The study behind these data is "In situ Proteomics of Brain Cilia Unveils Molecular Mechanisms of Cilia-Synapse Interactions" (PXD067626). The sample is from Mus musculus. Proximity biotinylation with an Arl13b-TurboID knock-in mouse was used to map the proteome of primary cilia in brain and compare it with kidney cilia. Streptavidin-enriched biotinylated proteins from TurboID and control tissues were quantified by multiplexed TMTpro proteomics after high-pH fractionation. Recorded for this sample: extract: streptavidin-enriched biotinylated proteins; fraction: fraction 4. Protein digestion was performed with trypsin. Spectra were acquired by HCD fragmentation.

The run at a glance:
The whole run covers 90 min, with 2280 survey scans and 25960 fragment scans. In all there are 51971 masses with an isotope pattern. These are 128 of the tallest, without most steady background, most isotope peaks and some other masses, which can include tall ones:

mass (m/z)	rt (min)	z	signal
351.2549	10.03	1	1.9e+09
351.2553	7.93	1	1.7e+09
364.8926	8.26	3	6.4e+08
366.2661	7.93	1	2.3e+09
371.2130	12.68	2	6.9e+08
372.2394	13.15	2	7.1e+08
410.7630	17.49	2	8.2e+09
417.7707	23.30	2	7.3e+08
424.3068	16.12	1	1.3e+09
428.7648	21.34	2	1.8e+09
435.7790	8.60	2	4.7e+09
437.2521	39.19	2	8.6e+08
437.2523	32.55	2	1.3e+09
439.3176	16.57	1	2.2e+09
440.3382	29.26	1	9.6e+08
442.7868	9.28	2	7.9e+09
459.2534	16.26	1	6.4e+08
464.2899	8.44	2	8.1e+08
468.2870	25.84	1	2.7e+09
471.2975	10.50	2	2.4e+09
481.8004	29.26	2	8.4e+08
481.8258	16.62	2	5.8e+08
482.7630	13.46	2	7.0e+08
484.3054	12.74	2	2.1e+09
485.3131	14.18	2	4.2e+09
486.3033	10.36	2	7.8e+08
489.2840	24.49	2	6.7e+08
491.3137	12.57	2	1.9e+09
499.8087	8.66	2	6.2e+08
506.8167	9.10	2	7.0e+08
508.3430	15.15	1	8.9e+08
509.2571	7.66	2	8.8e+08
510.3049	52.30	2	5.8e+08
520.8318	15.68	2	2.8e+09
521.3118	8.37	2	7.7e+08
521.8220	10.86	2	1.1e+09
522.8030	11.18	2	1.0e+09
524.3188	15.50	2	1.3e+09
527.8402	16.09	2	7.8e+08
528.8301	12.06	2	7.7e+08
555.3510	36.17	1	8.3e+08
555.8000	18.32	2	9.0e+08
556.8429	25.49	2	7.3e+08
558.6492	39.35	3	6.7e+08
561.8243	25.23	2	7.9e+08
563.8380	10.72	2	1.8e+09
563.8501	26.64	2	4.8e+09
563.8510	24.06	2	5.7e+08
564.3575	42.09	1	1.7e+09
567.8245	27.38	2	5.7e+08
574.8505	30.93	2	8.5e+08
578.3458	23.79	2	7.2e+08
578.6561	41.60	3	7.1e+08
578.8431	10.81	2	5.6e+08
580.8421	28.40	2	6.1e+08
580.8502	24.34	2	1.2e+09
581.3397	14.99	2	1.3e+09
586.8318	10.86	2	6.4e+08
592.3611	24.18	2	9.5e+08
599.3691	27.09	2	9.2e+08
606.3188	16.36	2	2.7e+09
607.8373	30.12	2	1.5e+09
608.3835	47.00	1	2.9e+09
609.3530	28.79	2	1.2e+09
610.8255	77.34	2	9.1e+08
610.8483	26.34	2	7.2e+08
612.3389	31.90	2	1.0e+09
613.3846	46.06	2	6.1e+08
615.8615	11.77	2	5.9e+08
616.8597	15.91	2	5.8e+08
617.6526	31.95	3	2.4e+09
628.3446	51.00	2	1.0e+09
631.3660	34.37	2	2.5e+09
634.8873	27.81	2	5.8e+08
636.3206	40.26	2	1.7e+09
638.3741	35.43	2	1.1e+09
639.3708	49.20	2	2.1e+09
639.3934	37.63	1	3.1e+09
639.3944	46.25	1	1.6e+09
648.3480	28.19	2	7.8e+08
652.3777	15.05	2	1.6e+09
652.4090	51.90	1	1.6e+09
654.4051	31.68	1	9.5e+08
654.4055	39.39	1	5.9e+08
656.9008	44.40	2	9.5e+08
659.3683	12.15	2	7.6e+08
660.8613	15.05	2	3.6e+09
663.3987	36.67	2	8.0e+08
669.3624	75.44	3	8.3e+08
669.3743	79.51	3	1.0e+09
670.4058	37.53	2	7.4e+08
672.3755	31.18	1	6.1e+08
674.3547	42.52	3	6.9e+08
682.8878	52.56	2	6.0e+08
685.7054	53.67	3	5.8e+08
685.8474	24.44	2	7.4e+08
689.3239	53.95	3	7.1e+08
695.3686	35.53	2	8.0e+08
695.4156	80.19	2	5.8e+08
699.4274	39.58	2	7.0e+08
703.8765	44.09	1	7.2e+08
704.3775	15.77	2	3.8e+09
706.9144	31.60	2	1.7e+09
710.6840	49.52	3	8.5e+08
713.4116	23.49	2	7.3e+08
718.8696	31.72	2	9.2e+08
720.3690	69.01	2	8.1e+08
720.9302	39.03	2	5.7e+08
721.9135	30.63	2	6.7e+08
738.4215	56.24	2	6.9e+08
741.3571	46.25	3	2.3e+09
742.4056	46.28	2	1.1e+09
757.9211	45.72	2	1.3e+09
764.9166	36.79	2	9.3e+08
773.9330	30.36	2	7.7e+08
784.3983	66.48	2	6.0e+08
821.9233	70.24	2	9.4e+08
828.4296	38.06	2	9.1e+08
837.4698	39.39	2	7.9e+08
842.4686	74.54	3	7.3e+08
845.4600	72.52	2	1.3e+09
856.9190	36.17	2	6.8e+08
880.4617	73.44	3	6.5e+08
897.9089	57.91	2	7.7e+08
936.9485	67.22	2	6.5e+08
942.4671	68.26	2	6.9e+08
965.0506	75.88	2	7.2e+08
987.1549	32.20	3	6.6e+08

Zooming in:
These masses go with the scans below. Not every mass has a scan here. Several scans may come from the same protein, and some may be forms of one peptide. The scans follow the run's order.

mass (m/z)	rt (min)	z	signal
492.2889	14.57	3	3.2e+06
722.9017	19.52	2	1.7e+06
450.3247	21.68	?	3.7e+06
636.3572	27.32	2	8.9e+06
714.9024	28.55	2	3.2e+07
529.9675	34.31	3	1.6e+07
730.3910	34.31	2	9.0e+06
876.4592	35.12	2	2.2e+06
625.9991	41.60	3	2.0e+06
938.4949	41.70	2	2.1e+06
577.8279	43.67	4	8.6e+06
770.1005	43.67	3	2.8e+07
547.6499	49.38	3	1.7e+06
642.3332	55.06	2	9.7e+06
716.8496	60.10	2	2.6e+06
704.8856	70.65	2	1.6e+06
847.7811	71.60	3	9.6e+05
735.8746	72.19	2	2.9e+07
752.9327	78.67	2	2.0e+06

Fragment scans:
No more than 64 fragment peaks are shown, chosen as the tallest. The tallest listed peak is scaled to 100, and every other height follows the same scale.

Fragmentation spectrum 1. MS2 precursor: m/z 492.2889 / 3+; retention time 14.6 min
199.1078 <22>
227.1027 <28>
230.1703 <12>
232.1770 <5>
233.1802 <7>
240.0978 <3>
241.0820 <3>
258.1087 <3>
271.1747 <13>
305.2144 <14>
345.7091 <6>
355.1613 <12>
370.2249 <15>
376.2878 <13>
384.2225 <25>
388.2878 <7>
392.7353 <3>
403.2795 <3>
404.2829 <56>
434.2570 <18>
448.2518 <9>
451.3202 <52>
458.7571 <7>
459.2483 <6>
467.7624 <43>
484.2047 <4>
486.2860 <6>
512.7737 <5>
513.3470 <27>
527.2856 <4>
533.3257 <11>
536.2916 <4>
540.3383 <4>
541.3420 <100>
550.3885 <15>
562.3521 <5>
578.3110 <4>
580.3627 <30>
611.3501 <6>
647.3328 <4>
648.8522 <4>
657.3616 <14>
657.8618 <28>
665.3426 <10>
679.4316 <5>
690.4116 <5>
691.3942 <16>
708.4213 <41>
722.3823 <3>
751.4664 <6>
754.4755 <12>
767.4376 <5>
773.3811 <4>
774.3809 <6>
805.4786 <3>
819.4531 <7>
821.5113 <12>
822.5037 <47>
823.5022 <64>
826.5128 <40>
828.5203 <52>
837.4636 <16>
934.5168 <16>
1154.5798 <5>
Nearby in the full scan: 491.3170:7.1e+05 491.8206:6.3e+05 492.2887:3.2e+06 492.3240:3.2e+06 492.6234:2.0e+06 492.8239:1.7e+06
Peptide matches:
#1 [TMTpro]-VHPEQEK[TMTpro] (confident, 99%)
Source protein: DENN domain-containing protein 4B (Dennd4b, Q3U1Y4) (or a close relative)
Identified fragments:
451.3202  y1 +K[TMTpro]
580.3627  y2 +E
708.4213  y3 +Q
837.4636  y4 +E
934.5168  y5 +P
467.7624  y5^2+
536.2916  y6^2+ +H
404.2829  b1 +[TMTpro]-V
541.3420  b2 +H
271.1747  b2^2+
767.4376  b4 +PE
384.2225  b4^2+
448.2518  b5^2+ +Q
512.7737  b6^2+ +E
562.3521  y2-18
690.4116  y3-18
691.3942  y3-17
345.7091  y3-18^2+
819.4531  y4-18
458.7571  y5-18^2+
459.2483  y5-17^2+
527.2856  y6-18^2+
376.2878  a1
513.3470  a2
486.2860  p-18^3+
199.1078  internal PE-28
227.1027  internal PE
240.0978  internal EQ-18
258.1087  internal EQ
355.1613  internal PEQ
484.2047  internal PEQE
305.2144  tag ion

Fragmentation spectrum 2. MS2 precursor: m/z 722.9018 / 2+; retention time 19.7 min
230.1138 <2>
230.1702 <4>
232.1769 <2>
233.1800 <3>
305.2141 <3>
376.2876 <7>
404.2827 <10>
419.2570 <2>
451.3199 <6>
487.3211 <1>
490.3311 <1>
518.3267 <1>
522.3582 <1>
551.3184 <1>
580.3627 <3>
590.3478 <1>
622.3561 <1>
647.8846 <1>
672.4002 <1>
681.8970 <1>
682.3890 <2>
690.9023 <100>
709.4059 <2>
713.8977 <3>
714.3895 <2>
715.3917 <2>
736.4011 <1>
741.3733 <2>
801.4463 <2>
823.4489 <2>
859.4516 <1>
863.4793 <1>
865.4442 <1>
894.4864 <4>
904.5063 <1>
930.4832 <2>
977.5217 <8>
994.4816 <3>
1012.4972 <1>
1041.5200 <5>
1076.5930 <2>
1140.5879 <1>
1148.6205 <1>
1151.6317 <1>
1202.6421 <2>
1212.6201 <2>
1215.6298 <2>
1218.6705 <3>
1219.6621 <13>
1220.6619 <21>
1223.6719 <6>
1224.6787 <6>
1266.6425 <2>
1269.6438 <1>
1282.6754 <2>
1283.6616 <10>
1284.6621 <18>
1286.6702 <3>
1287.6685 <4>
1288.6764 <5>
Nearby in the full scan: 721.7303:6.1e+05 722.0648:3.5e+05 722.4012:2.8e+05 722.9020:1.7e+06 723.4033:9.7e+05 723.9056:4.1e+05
Peptide matches:
#1 [TMTpro]-VM[Oxidation]ANEEK[TMTpro] (confident, 99%)
Source protein: Serine/threonine-protein kinase TAO1 (Taok1, Q5F2E8)
Identified fragments:
451.3199  y1 +K[TMTpro]
580.3627  y2 +E
709.4059  y3 +E
823.4489  y4 +N
894.4864  y5 +A
1041.5200  y6 +M[Oxidation]
404.2827  b1 +[TMTpro]-V
551.3184  b2 +M[Oxidation]
622.3561  b3 +A
736.4011  b4 +N
865.4442  b5 +E
994.4816  b6 +E
977.5217  y6-64
487.3211  b2-64
672.4002  b4-64
801.4463  b5-64
930.4832  b6-64
376.2876  a1
690.9023  p-64^2+
713.8977  p-18^2+
714.3895  p-17^2+
305.2141  tag ion

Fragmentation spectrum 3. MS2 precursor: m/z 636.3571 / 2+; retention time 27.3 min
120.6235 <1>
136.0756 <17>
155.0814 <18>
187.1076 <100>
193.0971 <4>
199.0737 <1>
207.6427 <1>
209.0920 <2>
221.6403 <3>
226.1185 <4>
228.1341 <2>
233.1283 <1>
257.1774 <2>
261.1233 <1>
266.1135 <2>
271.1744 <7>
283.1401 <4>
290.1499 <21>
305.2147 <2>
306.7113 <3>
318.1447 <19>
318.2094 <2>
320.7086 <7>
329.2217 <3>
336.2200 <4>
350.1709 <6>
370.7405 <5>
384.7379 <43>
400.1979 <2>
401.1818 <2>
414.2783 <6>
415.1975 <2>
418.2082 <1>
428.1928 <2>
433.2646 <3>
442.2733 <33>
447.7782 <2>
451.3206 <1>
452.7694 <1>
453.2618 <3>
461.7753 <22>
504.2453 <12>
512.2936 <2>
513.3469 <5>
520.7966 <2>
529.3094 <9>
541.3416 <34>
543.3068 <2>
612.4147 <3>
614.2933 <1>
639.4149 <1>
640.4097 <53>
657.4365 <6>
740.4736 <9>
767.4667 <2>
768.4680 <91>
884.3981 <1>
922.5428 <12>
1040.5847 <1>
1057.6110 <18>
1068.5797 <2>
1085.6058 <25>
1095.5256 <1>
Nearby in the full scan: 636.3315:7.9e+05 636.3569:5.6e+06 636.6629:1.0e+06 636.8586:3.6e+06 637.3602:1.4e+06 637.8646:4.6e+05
Peptide matches:
#1 [TMTpro]-HVVQPGYPA (confident, 99%)
Source protein: Dephospho-CoA kinase domain-containing protein (Dcakd, Q8BHC4)
Identified fragments:
187.1076  y2 +PA
350.1709  y3 +Y
504.2453  y5 +PG
442.2733  b1 +[TMTpro]-H
541.3416  b2 +V
640.4097  b3 +V
768.4680  b4 +Q
384.7379  b4^2+
433.2646  b5^2+ +P
922.5428  b6 +G
461.7753  b6^2+
1085.6058  b7 +Y
543.3068  b7^2+
452.7694  b6-18^2+
453.2618  b6-17^2+
1068.5797  b7-17
414.2783  a1
513.3469  a2
612.4147  a3
740.4736  a4
1057.6110  a7
155.0814  internal PG
226.1185  internal QP
228.1341  internal VQ
233.1283  internal YP-28
261.1233  internal YP
283.1401  internal QPG
318.1447  internal PGY
415.1975  internal PGYP
136.0756  imm(Y)
305.2147  tag ion

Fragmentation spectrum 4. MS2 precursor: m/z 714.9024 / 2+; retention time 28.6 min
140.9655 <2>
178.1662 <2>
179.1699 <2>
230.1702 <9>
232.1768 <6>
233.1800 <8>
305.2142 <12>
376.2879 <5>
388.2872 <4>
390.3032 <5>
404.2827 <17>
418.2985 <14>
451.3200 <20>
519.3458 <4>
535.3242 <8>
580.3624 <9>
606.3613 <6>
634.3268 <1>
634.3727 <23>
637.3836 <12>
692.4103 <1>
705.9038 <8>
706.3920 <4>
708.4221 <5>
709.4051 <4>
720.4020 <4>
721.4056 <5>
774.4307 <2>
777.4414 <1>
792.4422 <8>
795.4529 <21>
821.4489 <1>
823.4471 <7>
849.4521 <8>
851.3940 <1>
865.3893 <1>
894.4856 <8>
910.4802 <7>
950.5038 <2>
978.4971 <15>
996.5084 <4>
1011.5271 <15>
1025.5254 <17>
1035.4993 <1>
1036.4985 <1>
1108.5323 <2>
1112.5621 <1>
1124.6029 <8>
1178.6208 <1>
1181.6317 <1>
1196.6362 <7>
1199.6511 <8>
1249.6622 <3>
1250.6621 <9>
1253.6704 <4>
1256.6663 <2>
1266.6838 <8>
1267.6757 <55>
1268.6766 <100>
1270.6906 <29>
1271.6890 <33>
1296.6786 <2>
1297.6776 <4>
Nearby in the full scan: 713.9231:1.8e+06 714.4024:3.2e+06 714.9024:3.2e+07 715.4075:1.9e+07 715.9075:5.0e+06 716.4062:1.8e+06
Against scan 2, this peptide measures about 16.00 Da lighter. Shared peaks include scan 2's b1, y1, y2, y3, y4 and y5. Moved by the same mass: that scan's b2 to 535.3242, b3 to 606.3613, b4 to 720.4020, b5 to 849.4521, b6 to 978.4971.
Peptide matches:
#1 [TMTpro]-VMANEEK[TMTpro] (confident, 99%)
Source protein: Serine/threonine-protein kinase TAO1 (Taok1, Q5F2E8)
Identified fragments:
451.3200  y1 +K[TMTpro]
580.3624  y2 +E
709.4051  y3 +E
823.4471  y4 +N
894.4856  y5 +A
1025.5254  y6 +M
404.2827  b1 +[TMTpro]-V
535.3242  b2 +M
606.3613  b3 +A
720.4020  b4 +N
849.4521  b5 +E
978.4971  b6 +E
376.2879  a1
692.4103  a4
821.4489  a5
705.9038  p-18^2+
706.3920  p-17^2+
305.2142  tag ion

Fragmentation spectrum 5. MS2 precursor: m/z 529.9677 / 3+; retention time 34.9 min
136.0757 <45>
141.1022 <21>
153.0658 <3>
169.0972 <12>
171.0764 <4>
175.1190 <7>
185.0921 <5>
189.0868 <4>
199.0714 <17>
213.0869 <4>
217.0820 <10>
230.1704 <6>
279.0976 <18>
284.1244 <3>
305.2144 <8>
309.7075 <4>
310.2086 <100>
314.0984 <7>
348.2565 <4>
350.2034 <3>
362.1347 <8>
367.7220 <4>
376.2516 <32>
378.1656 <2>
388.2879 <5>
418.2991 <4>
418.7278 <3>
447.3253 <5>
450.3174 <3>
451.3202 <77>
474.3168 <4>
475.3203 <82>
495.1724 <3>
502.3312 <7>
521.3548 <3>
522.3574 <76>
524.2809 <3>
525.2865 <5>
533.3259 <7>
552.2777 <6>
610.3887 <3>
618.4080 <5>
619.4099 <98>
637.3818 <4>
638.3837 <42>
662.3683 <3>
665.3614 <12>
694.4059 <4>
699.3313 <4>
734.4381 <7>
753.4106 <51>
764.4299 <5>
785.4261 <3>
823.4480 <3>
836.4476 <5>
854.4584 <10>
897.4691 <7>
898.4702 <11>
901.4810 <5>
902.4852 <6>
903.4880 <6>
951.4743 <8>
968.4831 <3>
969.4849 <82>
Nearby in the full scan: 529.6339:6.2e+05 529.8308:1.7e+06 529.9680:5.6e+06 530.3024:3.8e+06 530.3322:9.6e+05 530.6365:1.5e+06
Peptide matches:
#1 [TMTpro]-AVYDTDPAK[TMTpro] (confident, 99%)
Source protein: Glycolipid transfer protein (Gltp, Q9JL62)
Identified fragments:
451.3202  y1 +K[TMTpro]
522.3574  y2 +A
619.4099  y3 +P
310.2086  y3^2+
734.4381  y4 +D
367.7220  y4^2+
376.2516  b1 +[TMTpro]-A
475.3203  b2 +V
638.3837  b3 +Y
753.4106  b4 +D
854.4584  b5 +T
969.4849  b6 +D
836.4476  b5-18
951.4743  b6-18
348.2565  a1
447.3253  a2
610.3887  a3
141.1022  internal PA-28
169.0972  internal PA
185.0921  internal DP-28
189.0868  internal DT-28
199.0714  internal DT-18
213.0869  internal DP
217.0820  internal DT
279.0976  internal YD
284.1244  internal DPA
378.1656  internal VYD
495.1724  internal YDTD
136.0757  imm(Y)
305.2144  tag ion

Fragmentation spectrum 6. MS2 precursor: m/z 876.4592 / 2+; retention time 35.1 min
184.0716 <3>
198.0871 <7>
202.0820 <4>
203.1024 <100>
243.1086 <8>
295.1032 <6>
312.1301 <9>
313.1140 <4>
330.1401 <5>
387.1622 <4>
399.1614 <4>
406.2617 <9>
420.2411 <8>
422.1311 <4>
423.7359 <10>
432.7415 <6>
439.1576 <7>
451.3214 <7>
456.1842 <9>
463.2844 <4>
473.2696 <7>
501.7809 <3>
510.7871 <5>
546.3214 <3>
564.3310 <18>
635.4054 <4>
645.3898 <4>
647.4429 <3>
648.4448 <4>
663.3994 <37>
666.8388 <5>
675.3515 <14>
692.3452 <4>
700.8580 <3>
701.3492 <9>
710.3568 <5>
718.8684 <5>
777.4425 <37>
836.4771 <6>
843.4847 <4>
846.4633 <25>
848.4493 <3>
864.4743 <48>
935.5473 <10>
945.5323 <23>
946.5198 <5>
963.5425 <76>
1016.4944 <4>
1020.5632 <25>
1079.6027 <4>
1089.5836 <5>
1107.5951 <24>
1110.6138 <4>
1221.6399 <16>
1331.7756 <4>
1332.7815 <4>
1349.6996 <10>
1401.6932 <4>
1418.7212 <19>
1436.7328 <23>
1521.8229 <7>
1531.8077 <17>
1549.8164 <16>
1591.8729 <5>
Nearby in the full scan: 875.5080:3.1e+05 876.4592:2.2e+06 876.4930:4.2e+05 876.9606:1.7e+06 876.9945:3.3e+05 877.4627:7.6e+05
Peptide matches:
#1 [TMTpro]-TGTVNSVGSNQSIPS (confident, 99%)
Source protein: Serine/threonine-protein kinase TAO1 (Taok1, Q5F2E8)
Identified fragments:
203.1024  y2 +PS
406.2617  b1 +[TMTpro]-T
463.2844  b2 +G
564.3310  b3 +T
663.3994  b4 +V
777.4425  b5 +N
864.4743  b6 +S
963.5425  b7 +V
1020.5632  b8 +G
1107.5951  b9 +S
1221.6399  b10 +N
1349.6996  b11 +Q
1436.7328  b12 +S
1549.8164  b13 +I
546.3214  b3-18
645.3898  b4-18
846.4633  b6-18
945.5323  b7-18
946.5198  b7-17
1089.5836  b9-18
1418.7212  b12-18
1531.8077  b13-18
635.4054  a4
836.4771  a6
935.5473  a7
1079.6027  a9
1521.8229  a13
184.0716  internal NS-18
202.0820  internal NS
243.1086  internal NQ
312.1301  internal SNQ-18
330.1401  internal SNQ
387.1622  internal GSNQ

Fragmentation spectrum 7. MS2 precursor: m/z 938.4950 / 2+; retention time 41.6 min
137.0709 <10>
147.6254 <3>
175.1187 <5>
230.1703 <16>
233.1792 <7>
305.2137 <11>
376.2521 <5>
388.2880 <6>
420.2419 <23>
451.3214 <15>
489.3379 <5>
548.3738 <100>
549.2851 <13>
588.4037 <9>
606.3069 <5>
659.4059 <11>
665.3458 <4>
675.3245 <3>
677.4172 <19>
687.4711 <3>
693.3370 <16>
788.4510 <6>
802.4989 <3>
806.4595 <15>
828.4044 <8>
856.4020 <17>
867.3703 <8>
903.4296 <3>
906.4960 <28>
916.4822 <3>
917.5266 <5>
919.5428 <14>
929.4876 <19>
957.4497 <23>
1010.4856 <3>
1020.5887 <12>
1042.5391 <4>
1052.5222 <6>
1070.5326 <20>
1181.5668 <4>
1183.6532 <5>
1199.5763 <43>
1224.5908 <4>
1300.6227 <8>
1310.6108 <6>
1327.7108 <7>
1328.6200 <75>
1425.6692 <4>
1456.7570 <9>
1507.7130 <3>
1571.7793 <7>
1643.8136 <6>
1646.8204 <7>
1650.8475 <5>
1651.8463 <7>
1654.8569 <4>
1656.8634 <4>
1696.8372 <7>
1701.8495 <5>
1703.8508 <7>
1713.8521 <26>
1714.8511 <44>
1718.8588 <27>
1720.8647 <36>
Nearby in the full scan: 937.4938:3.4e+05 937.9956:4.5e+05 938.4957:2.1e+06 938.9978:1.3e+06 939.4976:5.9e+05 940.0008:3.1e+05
Peptide matches:
#1 [TMTpro]-DEGSYTLEEPK[TMTpro] (confident, 99%)
Source protein: Syndecan-3 (Sdc3, Q64519)
Identified fragments:
451.3214  y1 +K[TMTpro]
548.3738  y2 +P
677.4172  y3 +E
806.4595  y4 +E
919.5428  y5 +L
1020.5887  y6 +T
1183.6532  y7 +Y
1327.7108  y9 +GS
1456.7570  y10 +E
420.2419  b1 +[TMTpro]-D
549.2851  b2 +E
606.3069  b3 +G
693.3370  b4 +S
856.4020  b5 +Y
957.4497  b6 +T
1070.5326  b7 +L
1199.5763  b8 +E
1328.6200  b9 +E
1425.6692  b10 +P
659.4059  y3-18
788.4510  y4-18
675.3245  b4-18
1052.5222  b7-18
1181.5668  b8-18
1310.6108  b9-18
665.3458  a4
828.4044  a5
1042.5391  a7
1300.6227  a9
929.4876  p-18^2+
305.2137  tag ion

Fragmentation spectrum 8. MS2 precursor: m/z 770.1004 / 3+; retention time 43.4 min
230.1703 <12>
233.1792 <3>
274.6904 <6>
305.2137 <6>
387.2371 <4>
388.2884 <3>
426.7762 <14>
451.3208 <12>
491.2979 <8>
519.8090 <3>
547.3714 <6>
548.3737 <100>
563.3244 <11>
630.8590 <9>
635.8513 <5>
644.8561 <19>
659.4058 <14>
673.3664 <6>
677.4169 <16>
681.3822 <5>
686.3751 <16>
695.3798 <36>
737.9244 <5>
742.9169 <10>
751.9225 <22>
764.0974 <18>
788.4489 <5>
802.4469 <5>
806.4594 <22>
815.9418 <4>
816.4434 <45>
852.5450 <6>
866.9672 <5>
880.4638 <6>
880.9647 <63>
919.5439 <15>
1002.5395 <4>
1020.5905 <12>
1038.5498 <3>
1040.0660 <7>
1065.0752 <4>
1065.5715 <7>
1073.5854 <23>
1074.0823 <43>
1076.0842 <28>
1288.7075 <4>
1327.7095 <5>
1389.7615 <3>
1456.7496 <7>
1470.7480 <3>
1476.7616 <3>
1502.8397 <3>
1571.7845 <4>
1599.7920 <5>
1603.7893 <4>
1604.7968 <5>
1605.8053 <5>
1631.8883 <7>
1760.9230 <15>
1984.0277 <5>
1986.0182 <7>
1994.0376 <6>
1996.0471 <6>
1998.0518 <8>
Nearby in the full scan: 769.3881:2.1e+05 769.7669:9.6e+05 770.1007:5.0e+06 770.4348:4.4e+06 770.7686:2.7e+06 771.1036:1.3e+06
Relative to scan 7, the neutral mass is about 432.30 Da heavier. Shared peaks include scan 7's y1, y2, y3, y4, y5, y6, y9 and y10. Shifted by that mass: scan 7's b1 to 852.5450 (b2 here), b5 to 1288.7075 (b6 here), b6 to 1389.7615 (b7 here), b7 to 1502.8397 (b8 here), b8 to 1631.8883 (b9 here).
Peptide matches:
#1 [TMTpro]-K[TMTpro]DEGSYTLEEPK[TMTpro] (confident, 99%)
Source protein: Syndecan-3 (Sdc3, Q64519)
Identified fragments:
451.3208  y1 +K[TMTpro]
548.3737  y2 +P
274.6904  y2^2+
677.4169  y3 +E
806.4594  y4 +E
919.5439  y5 +L
1020.5905  y6 +T
635.8513  y8^2+ +SY
1327.7095  y9 +G
1456.7496  y10 +E
1571.7845  y11 +D
852.5450  b2 +[TMTpro]-K[TMTpro]D
426.7762  b2^2+
491.2979  b3^2+ +E
519.8090  b4^2+ +G
563.3244  b5^2+ +S
1288.7075  b6 +Y
644.8561  b6^2+
1389.7615  b7 +T
695.3798  b7^2+
1502.8397  b8 +L
751.9225  b8^2+
1631.8883  b9 +E
816.4434  b9^2+
1760.9230  b10 +E
880.9647  b10^2+
659.4058  y3-18
788.4489  y4-18
686.3751  b7-18^2+
742.9169  b8-18^2+
764.0974  p-18^3+
305.2137  tag ion

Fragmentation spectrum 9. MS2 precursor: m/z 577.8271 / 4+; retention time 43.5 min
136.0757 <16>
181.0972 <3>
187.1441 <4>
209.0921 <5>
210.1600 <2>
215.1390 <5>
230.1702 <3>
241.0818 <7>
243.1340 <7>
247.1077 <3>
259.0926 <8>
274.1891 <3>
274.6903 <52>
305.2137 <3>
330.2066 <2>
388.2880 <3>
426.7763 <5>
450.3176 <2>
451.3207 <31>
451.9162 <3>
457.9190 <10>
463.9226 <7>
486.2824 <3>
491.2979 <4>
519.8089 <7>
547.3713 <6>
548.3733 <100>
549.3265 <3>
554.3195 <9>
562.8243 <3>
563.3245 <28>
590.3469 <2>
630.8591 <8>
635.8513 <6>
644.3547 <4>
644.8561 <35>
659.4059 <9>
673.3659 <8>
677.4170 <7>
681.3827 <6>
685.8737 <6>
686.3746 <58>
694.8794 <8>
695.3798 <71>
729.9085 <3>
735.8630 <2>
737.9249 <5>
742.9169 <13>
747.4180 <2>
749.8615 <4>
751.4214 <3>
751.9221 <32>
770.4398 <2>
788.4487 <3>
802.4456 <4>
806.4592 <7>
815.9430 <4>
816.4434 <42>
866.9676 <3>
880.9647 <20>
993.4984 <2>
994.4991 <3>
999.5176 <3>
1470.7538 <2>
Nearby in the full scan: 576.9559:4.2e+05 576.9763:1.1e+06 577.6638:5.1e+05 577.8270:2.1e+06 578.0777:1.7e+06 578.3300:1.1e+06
The same neutral mass as scan 8, at another charge and at about the same time. Shared peaks include that scan's b9^2+, b10^2+, y1, y2, y2^2+, y3, y4 and y8^2+.
Peptide matches:
#1 [TMTpro]-K[TMTpro]DEGSYTLEEPK[TMTpro] (confident, 99%)
Source protein: Syndecan-3 (Sdc3, Q64519)
Identified fragments:
451.3207  y1 +K[TMTpro]
548.3733  y2 +P
274.6903  y2^2+
677.4170  y3 +E
806.4592  y4 +E
635.8513  y8^2+
426.7763  b2^2+ +[TMTpro]-K[TMTpro]D
491.2979  b3^2+ +E
519.8089  b4^2+ +G
563.3245  b5^2+ +S
644.8561  b6^2+ +Y
695.3798  b7^2+ +T
751.9221  b8^2+ +L
816.4434  b9^2+ +E
880.9647  b10^2+ +E
659.4059  y3-18
330.2066  y3-18^2+
788.4487  y4-18
554.3195  b5-18^2+
686.3746  b7-18^2+
742.9169  b8-18^2+
187.1441  internal TL-28
215.1390  internal TL
241.0818  internal EE-18
243.1340  internal LE
259.0926  internal EE
136.0757  imm(Y)
305.2137  tag ion

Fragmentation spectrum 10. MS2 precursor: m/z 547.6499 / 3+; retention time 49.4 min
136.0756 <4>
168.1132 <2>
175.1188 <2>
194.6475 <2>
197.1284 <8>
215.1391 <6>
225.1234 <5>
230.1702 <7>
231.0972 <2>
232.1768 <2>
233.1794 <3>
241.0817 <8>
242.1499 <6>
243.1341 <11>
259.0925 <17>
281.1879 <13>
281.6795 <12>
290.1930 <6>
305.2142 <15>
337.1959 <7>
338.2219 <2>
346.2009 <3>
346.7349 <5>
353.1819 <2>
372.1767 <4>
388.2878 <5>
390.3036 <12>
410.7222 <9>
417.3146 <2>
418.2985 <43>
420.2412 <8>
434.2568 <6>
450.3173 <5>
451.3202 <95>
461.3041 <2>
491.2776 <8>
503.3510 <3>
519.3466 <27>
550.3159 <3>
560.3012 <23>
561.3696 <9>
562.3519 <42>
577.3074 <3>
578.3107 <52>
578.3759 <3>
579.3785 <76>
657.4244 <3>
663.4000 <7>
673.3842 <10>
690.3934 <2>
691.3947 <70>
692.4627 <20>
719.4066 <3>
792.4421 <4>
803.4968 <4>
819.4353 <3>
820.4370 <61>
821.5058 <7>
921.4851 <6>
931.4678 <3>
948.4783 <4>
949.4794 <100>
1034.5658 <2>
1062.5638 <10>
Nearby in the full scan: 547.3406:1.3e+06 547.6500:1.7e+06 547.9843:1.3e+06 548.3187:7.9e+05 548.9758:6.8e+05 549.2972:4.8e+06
Peptide matches:
#1 [TMTpro]-DASLEELQK[TMTpro] (confident, 99%)
Source protein: Stathmin-3 (Stmn3, O70166)
Identified fragments:
451.3202  y1 +K[TMTpro]
579.3785  y2 +Q
290.1930  y2^2+
692.4627  y3 +L
346.7349  y3^2+
821.5058  y4 +E
420.2412  b1 +[TMTpro]-D
491.2776  b2 +A
578.3107  b3 +S
691.3947  b4 +L
820.4370  b5 +E
949.4794  b6 +E
1062.5638  b7 +L
561.3696  y2-18
562.3519  y2-17
281.6795  y2-17^2+
338.2219  y3-17^2+
803.4968  y4-18
560.3012  b3-18
673.3842  b4-18
931.4678  b6-18
550.3159  a3
663.4000  a4
792.4421  a5
921.4851  a6
1034.5658  a7
215.1391  internal LE-28
225.1234  internal LE-18
231.0972  internal EE-28
241.0817  internal EE-18
242.1499  internal LQ
243.1341  internal LE
259.0925  internal EE
372.1767  internal LEE
305.2142  tag ion

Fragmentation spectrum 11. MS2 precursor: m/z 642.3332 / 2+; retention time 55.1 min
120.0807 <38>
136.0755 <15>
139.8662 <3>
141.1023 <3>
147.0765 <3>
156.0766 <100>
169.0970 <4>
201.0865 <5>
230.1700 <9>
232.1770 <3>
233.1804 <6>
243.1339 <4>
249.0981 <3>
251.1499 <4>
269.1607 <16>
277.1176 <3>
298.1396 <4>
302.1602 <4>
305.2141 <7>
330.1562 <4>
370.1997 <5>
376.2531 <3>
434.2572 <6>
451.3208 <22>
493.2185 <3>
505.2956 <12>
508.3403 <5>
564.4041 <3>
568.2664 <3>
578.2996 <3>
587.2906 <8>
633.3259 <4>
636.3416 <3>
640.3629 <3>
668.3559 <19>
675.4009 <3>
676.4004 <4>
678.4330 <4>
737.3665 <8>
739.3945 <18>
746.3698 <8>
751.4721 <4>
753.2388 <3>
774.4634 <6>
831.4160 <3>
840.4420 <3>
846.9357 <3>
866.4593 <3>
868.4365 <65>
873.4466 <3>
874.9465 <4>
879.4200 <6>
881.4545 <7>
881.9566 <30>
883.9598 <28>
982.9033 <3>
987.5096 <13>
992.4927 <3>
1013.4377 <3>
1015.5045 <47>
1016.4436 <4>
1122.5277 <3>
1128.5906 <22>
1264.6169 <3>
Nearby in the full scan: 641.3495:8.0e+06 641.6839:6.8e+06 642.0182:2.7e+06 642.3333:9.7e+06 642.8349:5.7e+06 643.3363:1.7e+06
Peptide matches:
#1 [TMTpro]-AEYAEFLH (confident, 99%)
Source protein: Dynamin-3 (Dnm3, Q8BZ98)
Identified fragments:
156.0766  y1 +H
269.1607  y2 +L
376.2531  b1 +[TMTpro]-A
505.2956  b2 +E
668.3559  b3 +Y
739.3945  b4 +A
868.4365  b5 +E
1015.5045  b6 +F
1128.5906  b7 +L
251.1499  y2-18
640.3629  a3
840.4420  a5
987.5096  a6
633.3259  p-18^2+
201.0865  internal AE
277.1176  internal EF
120.0807  imm(F)
136.0755  imm(Y)
305.2141  tag ion

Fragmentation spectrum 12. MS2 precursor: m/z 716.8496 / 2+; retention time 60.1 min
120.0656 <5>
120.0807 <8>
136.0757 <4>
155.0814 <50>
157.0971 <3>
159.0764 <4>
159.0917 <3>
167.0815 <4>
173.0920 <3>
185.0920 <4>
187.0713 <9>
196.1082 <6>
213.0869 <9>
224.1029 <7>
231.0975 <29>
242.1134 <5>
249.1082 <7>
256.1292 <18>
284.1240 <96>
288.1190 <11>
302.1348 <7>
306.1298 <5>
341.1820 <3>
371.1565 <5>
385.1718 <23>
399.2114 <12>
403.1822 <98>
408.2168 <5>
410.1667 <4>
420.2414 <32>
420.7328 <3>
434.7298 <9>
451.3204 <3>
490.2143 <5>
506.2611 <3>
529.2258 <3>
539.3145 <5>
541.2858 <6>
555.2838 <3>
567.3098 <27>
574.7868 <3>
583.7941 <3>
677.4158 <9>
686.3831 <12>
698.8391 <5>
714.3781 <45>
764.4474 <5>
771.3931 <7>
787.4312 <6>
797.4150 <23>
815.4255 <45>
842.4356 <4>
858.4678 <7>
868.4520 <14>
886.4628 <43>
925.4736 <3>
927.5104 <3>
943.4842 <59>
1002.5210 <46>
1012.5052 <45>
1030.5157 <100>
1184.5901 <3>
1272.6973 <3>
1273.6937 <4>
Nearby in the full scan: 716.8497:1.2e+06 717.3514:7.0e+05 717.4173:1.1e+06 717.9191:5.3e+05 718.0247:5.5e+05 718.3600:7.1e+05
Peptide matches:
#1 [TMTpro]-DFFTAGSPGET (confident, 99%)
Source protein: Dynamin-like GTPase OPA1, mitochondrial (Opa1, P58281)
Identified fragments:
120.0656  y1 +T
249.1082  y2 +E
306.1298  y3 +G
403.1822  y4 +P
490.2143  y5 +S
420.2414  b1 +[TMTpro]-D
567.3098  b2 +F
714.3781  b3 +F
815.4255  b4 +T
886.4628  b5 +A
943.4842  b6 +G
1030.5157  b7 +S
1184.5901  b9 +PG
231.0975  y2-18
288.1190  y3-18
385.1718  y4-18
529.2258  y6-18
797.4150  b4-18
868.4520  b5-18
925.4736  b6-18
1012.5052  b7-18
539.3145  a2
686.3831  a3
787.4312  a4
858.4678  a5
1002.5210  a7
155.0814  internal PG
157.0971  internal SP-28
159.0764  internal GE-28
167.0815  internal SP-18
173.0920  internal TA
185.0920  internal SP
187.0713  internal GE
224.1029  internal GSP-18
242.1134  internal GSP
284.1240  internal PGE
371.1565  internal SPGE
120.0807  imm(F)

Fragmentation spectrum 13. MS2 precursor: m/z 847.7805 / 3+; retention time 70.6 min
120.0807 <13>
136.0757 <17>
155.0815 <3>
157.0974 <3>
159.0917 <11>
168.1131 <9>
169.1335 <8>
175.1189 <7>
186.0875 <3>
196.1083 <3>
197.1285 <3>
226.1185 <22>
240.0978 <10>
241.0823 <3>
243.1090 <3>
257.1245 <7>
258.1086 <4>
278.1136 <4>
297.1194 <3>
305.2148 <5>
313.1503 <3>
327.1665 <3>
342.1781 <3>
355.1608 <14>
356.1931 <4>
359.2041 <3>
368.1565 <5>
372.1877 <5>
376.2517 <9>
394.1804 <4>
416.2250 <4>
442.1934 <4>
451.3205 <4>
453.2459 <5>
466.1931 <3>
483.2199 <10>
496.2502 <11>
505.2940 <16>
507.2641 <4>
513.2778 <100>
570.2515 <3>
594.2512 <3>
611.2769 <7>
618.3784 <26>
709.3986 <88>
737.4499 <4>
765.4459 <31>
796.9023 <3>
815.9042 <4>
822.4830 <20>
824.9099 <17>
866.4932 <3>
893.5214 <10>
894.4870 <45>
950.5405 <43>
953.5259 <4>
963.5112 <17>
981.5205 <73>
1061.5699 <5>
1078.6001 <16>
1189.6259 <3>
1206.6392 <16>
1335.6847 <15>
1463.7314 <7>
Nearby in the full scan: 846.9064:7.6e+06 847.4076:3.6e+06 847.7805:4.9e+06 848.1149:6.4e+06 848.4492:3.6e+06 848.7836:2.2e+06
Peptide matches:
#1 [TMTpro]-AELFESPQEQQGALPVPGPSR (confident, 99%)
Source protein: DENN domain-containing protein 4B (Dennd4b, Q3U1Y4)
Identified fragments:
175.1189  y1 +R
359.2041  y3 +PS
416.2250  y4 +G
513.2778  y5 +P
709.3986  y7 +PV
822.4830  y8 +L
893.5214  y9 +A
950.5405  y10 +G
1078.6001  y11 +Q
376.2517  b1 +[TMTpro]-A
505.2940  b2 +E
618.3784  b3 +L
765.4459  b4 +F
894.4870  b5 +E
981.5205  b6 +S
1206.6392  b8 +PQ
1335.6847  b9 +E
1463.7314  b10 +Q
342.1781  y3-17
496.2502  y5-17
1061.5699  y11-17
963.5112  b6-18
737.4499  a4
866.4932  a5
953.5259  a6
155.0815  internal PG
169.1335  internal PV-28
186.0875  internal QG
197.1285  internal PV
226.1185  internal PQ
240.0978  internal QE-18
257.1245  internal QQ
258.1086  internal QE
313.1503  internal SPQ
355.1608  internal PQE
442.1934  internal ESPQ
483.2199  internal PQEQ
611.2769  internal PQEQQ
120.0807  imm(F)
305.2148  tag ion

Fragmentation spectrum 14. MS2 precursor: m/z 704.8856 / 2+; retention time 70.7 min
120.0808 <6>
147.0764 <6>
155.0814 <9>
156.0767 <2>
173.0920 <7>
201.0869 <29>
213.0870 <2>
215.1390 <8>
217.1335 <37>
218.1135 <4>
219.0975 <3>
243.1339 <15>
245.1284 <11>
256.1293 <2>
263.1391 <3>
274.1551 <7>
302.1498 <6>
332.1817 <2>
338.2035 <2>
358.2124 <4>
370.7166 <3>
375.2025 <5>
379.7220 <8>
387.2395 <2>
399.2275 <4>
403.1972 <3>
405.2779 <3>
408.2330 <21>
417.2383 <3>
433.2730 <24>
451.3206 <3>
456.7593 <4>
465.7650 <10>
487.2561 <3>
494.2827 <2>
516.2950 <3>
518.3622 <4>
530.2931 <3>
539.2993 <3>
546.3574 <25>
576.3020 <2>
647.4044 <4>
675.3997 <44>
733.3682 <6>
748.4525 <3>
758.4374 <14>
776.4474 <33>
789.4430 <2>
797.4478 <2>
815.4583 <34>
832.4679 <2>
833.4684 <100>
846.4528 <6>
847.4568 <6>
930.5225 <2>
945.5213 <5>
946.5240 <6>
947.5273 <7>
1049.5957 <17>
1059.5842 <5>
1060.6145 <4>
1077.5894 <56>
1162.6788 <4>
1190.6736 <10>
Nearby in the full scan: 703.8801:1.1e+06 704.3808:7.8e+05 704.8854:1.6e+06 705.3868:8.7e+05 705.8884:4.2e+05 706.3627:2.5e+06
Peptide matches:
#1 [TMTpro]-QIETGPFLEA (confident, 99%)
Source protein: Glycolipid transfer protein (Gltp, Q9JL62)
Identified fragments:
219.0975  y2 +EA
332.1817  y3 +L
576.3020  y5 +PF
433.2730  b1 +[TMTpro]-Q
546.3574  b2 +I
675.3997  b3 +E
776.4474  b4 +T
833.4684  b5 +G
930.5225  b6 +P
1077.5894  b7 +F
1190.6736  b8 +L
201.0869  y2-18
758.4374  b4-18
815.4583  b5-18
1059.5842  b7-18
405.2779  a1
518.3622  a2
647.4044  a3
748.4525  a4
1049.5957  a7
1162.6788  a8
155.0814  internal GP
215.1390  internal IE-28
217.1335  internal PF-28
243.1339  internal IE
245.1284  internal PF
256.1293  internal TGP
302.1498  internal GPF
358.2124  internal PFL
403.1972  internal TGPF
487.2561  internal PFLE
120.0808  imm(F)

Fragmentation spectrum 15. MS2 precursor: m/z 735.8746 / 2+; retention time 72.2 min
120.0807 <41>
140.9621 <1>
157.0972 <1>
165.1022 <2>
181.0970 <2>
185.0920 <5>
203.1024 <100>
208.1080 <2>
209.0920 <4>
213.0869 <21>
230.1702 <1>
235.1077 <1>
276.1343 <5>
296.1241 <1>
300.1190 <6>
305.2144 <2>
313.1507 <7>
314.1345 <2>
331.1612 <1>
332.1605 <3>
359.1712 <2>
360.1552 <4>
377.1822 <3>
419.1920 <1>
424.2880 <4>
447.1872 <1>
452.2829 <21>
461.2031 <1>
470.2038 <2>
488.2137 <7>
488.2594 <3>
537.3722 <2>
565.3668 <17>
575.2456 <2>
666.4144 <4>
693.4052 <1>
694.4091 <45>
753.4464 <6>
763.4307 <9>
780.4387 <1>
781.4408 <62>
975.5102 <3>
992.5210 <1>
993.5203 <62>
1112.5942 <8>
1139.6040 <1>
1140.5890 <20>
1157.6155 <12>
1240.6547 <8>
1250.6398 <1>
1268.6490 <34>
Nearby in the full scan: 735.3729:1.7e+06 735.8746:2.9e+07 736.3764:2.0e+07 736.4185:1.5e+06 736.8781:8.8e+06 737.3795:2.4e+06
Peptide matches: none found

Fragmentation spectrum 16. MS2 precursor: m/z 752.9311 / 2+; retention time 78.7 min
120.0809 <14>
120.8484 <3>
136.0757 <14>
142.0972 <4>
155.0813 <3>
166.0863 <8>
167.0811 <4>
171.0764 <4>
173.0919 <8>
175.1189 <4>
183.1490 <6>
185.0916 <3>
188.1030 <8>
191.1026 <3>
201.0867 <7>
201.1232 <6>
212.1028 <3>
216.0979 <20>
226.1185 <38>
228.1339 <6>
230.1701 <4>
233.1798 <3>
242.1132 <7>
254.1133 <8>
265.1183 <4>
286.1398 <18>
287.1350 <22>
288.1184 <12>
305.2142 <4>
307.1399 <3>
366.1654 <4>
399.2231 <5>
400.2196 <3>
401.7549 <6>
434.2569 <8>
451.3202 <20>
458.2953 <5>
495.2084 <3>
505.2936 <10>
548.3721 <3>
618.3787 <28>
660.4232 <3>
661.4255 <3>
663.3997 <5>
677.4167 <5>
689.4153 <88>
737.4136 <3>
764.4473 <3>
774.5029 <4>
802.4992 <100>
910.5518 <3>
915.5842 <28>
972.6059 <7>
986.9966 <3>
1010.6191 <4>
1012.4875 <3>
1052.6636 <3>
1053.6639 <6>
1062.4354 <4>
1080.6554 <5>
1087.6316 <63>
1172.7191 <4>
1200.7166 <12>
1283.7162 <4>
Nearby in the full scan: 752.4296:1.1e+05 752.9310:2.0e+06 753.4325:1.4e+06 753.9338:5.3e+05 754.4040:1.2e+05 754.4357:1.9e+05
Peptide matches:
#1 [TMTpro]-EALAIIGDINTA (confident, 99%)
Source protein: Dynamin-3 (Dnm3, Q8BZ98)
Identified fragments:
191.1026  y2 +TA
434.2569  b1 +[TMTpro]-E
505.2936  b2 +A
618.3787  b3 +L
689.4153  b4 +A
802.4992  b5 +I
915.5842  b6 +I
972.6059  b7 +G
1087.6316  b8 +D
1200.7166  b9 +I
173.0919  y2-18
287.1350  y3-18
288.1184  y3-17
400.2196  y4-18
774.5029  a5
1172.7191  a9
188.1030  internal NT-28
216.0979  internal NT
228.1339  internal IN
286.1398  internal IGD
399.2231  internal IIGD
305.2142  tag ion

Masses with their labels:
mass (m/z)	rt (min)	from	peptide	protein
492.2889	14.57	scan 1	[TMTpro]-VHPEQEK[TMTpro]	Dennd4b (or a close relative)
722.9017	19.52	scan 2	[TMTpro]-VM[Oxidation]ANEEK[TMTpro]	Taok1
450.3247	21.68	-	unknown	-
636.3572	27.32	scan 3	[TMTpro]-HVVQPGYPA	Dcakd
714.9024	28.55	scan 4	[TMTpro]-VMANEEK[TMTpro]	Taok1
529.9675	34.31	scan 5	[TMTpro]-AVYDTDPAK[TMTpro]	Gltp
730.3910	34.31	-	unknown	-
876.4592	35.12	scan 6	[TMTpro]-TGTVNSVGSNQSIPS	Taok1
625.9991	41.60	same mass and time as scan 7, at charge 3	[TMTpro]-DEGSYTLEEPK[TMTpro]	Sdc3
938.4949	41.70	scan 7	[TMTpro]-DEGSYTLEEPK[TMTpro]	Sdc3
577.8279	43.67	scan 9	[TMTpro]-K[TMTpro]DEGSYTLEEPK[TMTpro]	Sdc3
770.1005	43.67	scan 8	[TMTpro]-K[TMTpro]DEGSYTLEEPK[TMTpro]	Sdc3
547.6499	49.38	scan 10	[TMTpro]-DASLEELQK[TMTpro]	Stmn3
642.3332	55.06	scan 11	[TMTpro]-AEYAEFLH	Dnm3
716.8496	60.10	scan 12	[TMTpro]-DFFTAGSPGET	Opa1
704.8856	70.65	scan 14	[TMTpro]-QIETGPFLEA	Gltp
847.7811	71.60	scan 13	[TMTpro]-AELFESPQEQQGALPVPGPSR	Dennd4b
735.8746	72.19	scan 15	unknown	-
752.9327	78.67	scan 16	[TMTpro]-EALAIIGDINTA	Dnm3

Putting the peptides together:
- Scans 1 and 13: 2 peptides of DENN domain-containing protein 4B (Dennd4b, Q3U1Y4). These scans cover residues 656-662 and 711-731 of its 1499 residues. 1 of the peptides could also come from a close relative.
- Scans 2, 4 and 6: 2 peptides of Serine/threonine-protein kinase TAO1 (Taok1, Q5F2E8). These scans cover residues 342-356 and 528-534 of its 1001 residues.
- Scans 5 and 14: 2 peptides of Glycolipid transfer protein (Gltp, Q9JL62). These scans cover residues 17-26 and 58-66 of its 209 residues.
- Scans 7, 8 and 9: 2 peptides of Syndecan-3 (Sdc3, Q64519). These scans cover residues 414-425 of its 442 residues.
- Scans 11 and 16: 2 peptides of Dynamin-3 (Dnm3, Q8BZ98). These scans cover residues 78-85 and 731-742 of its 863 residues.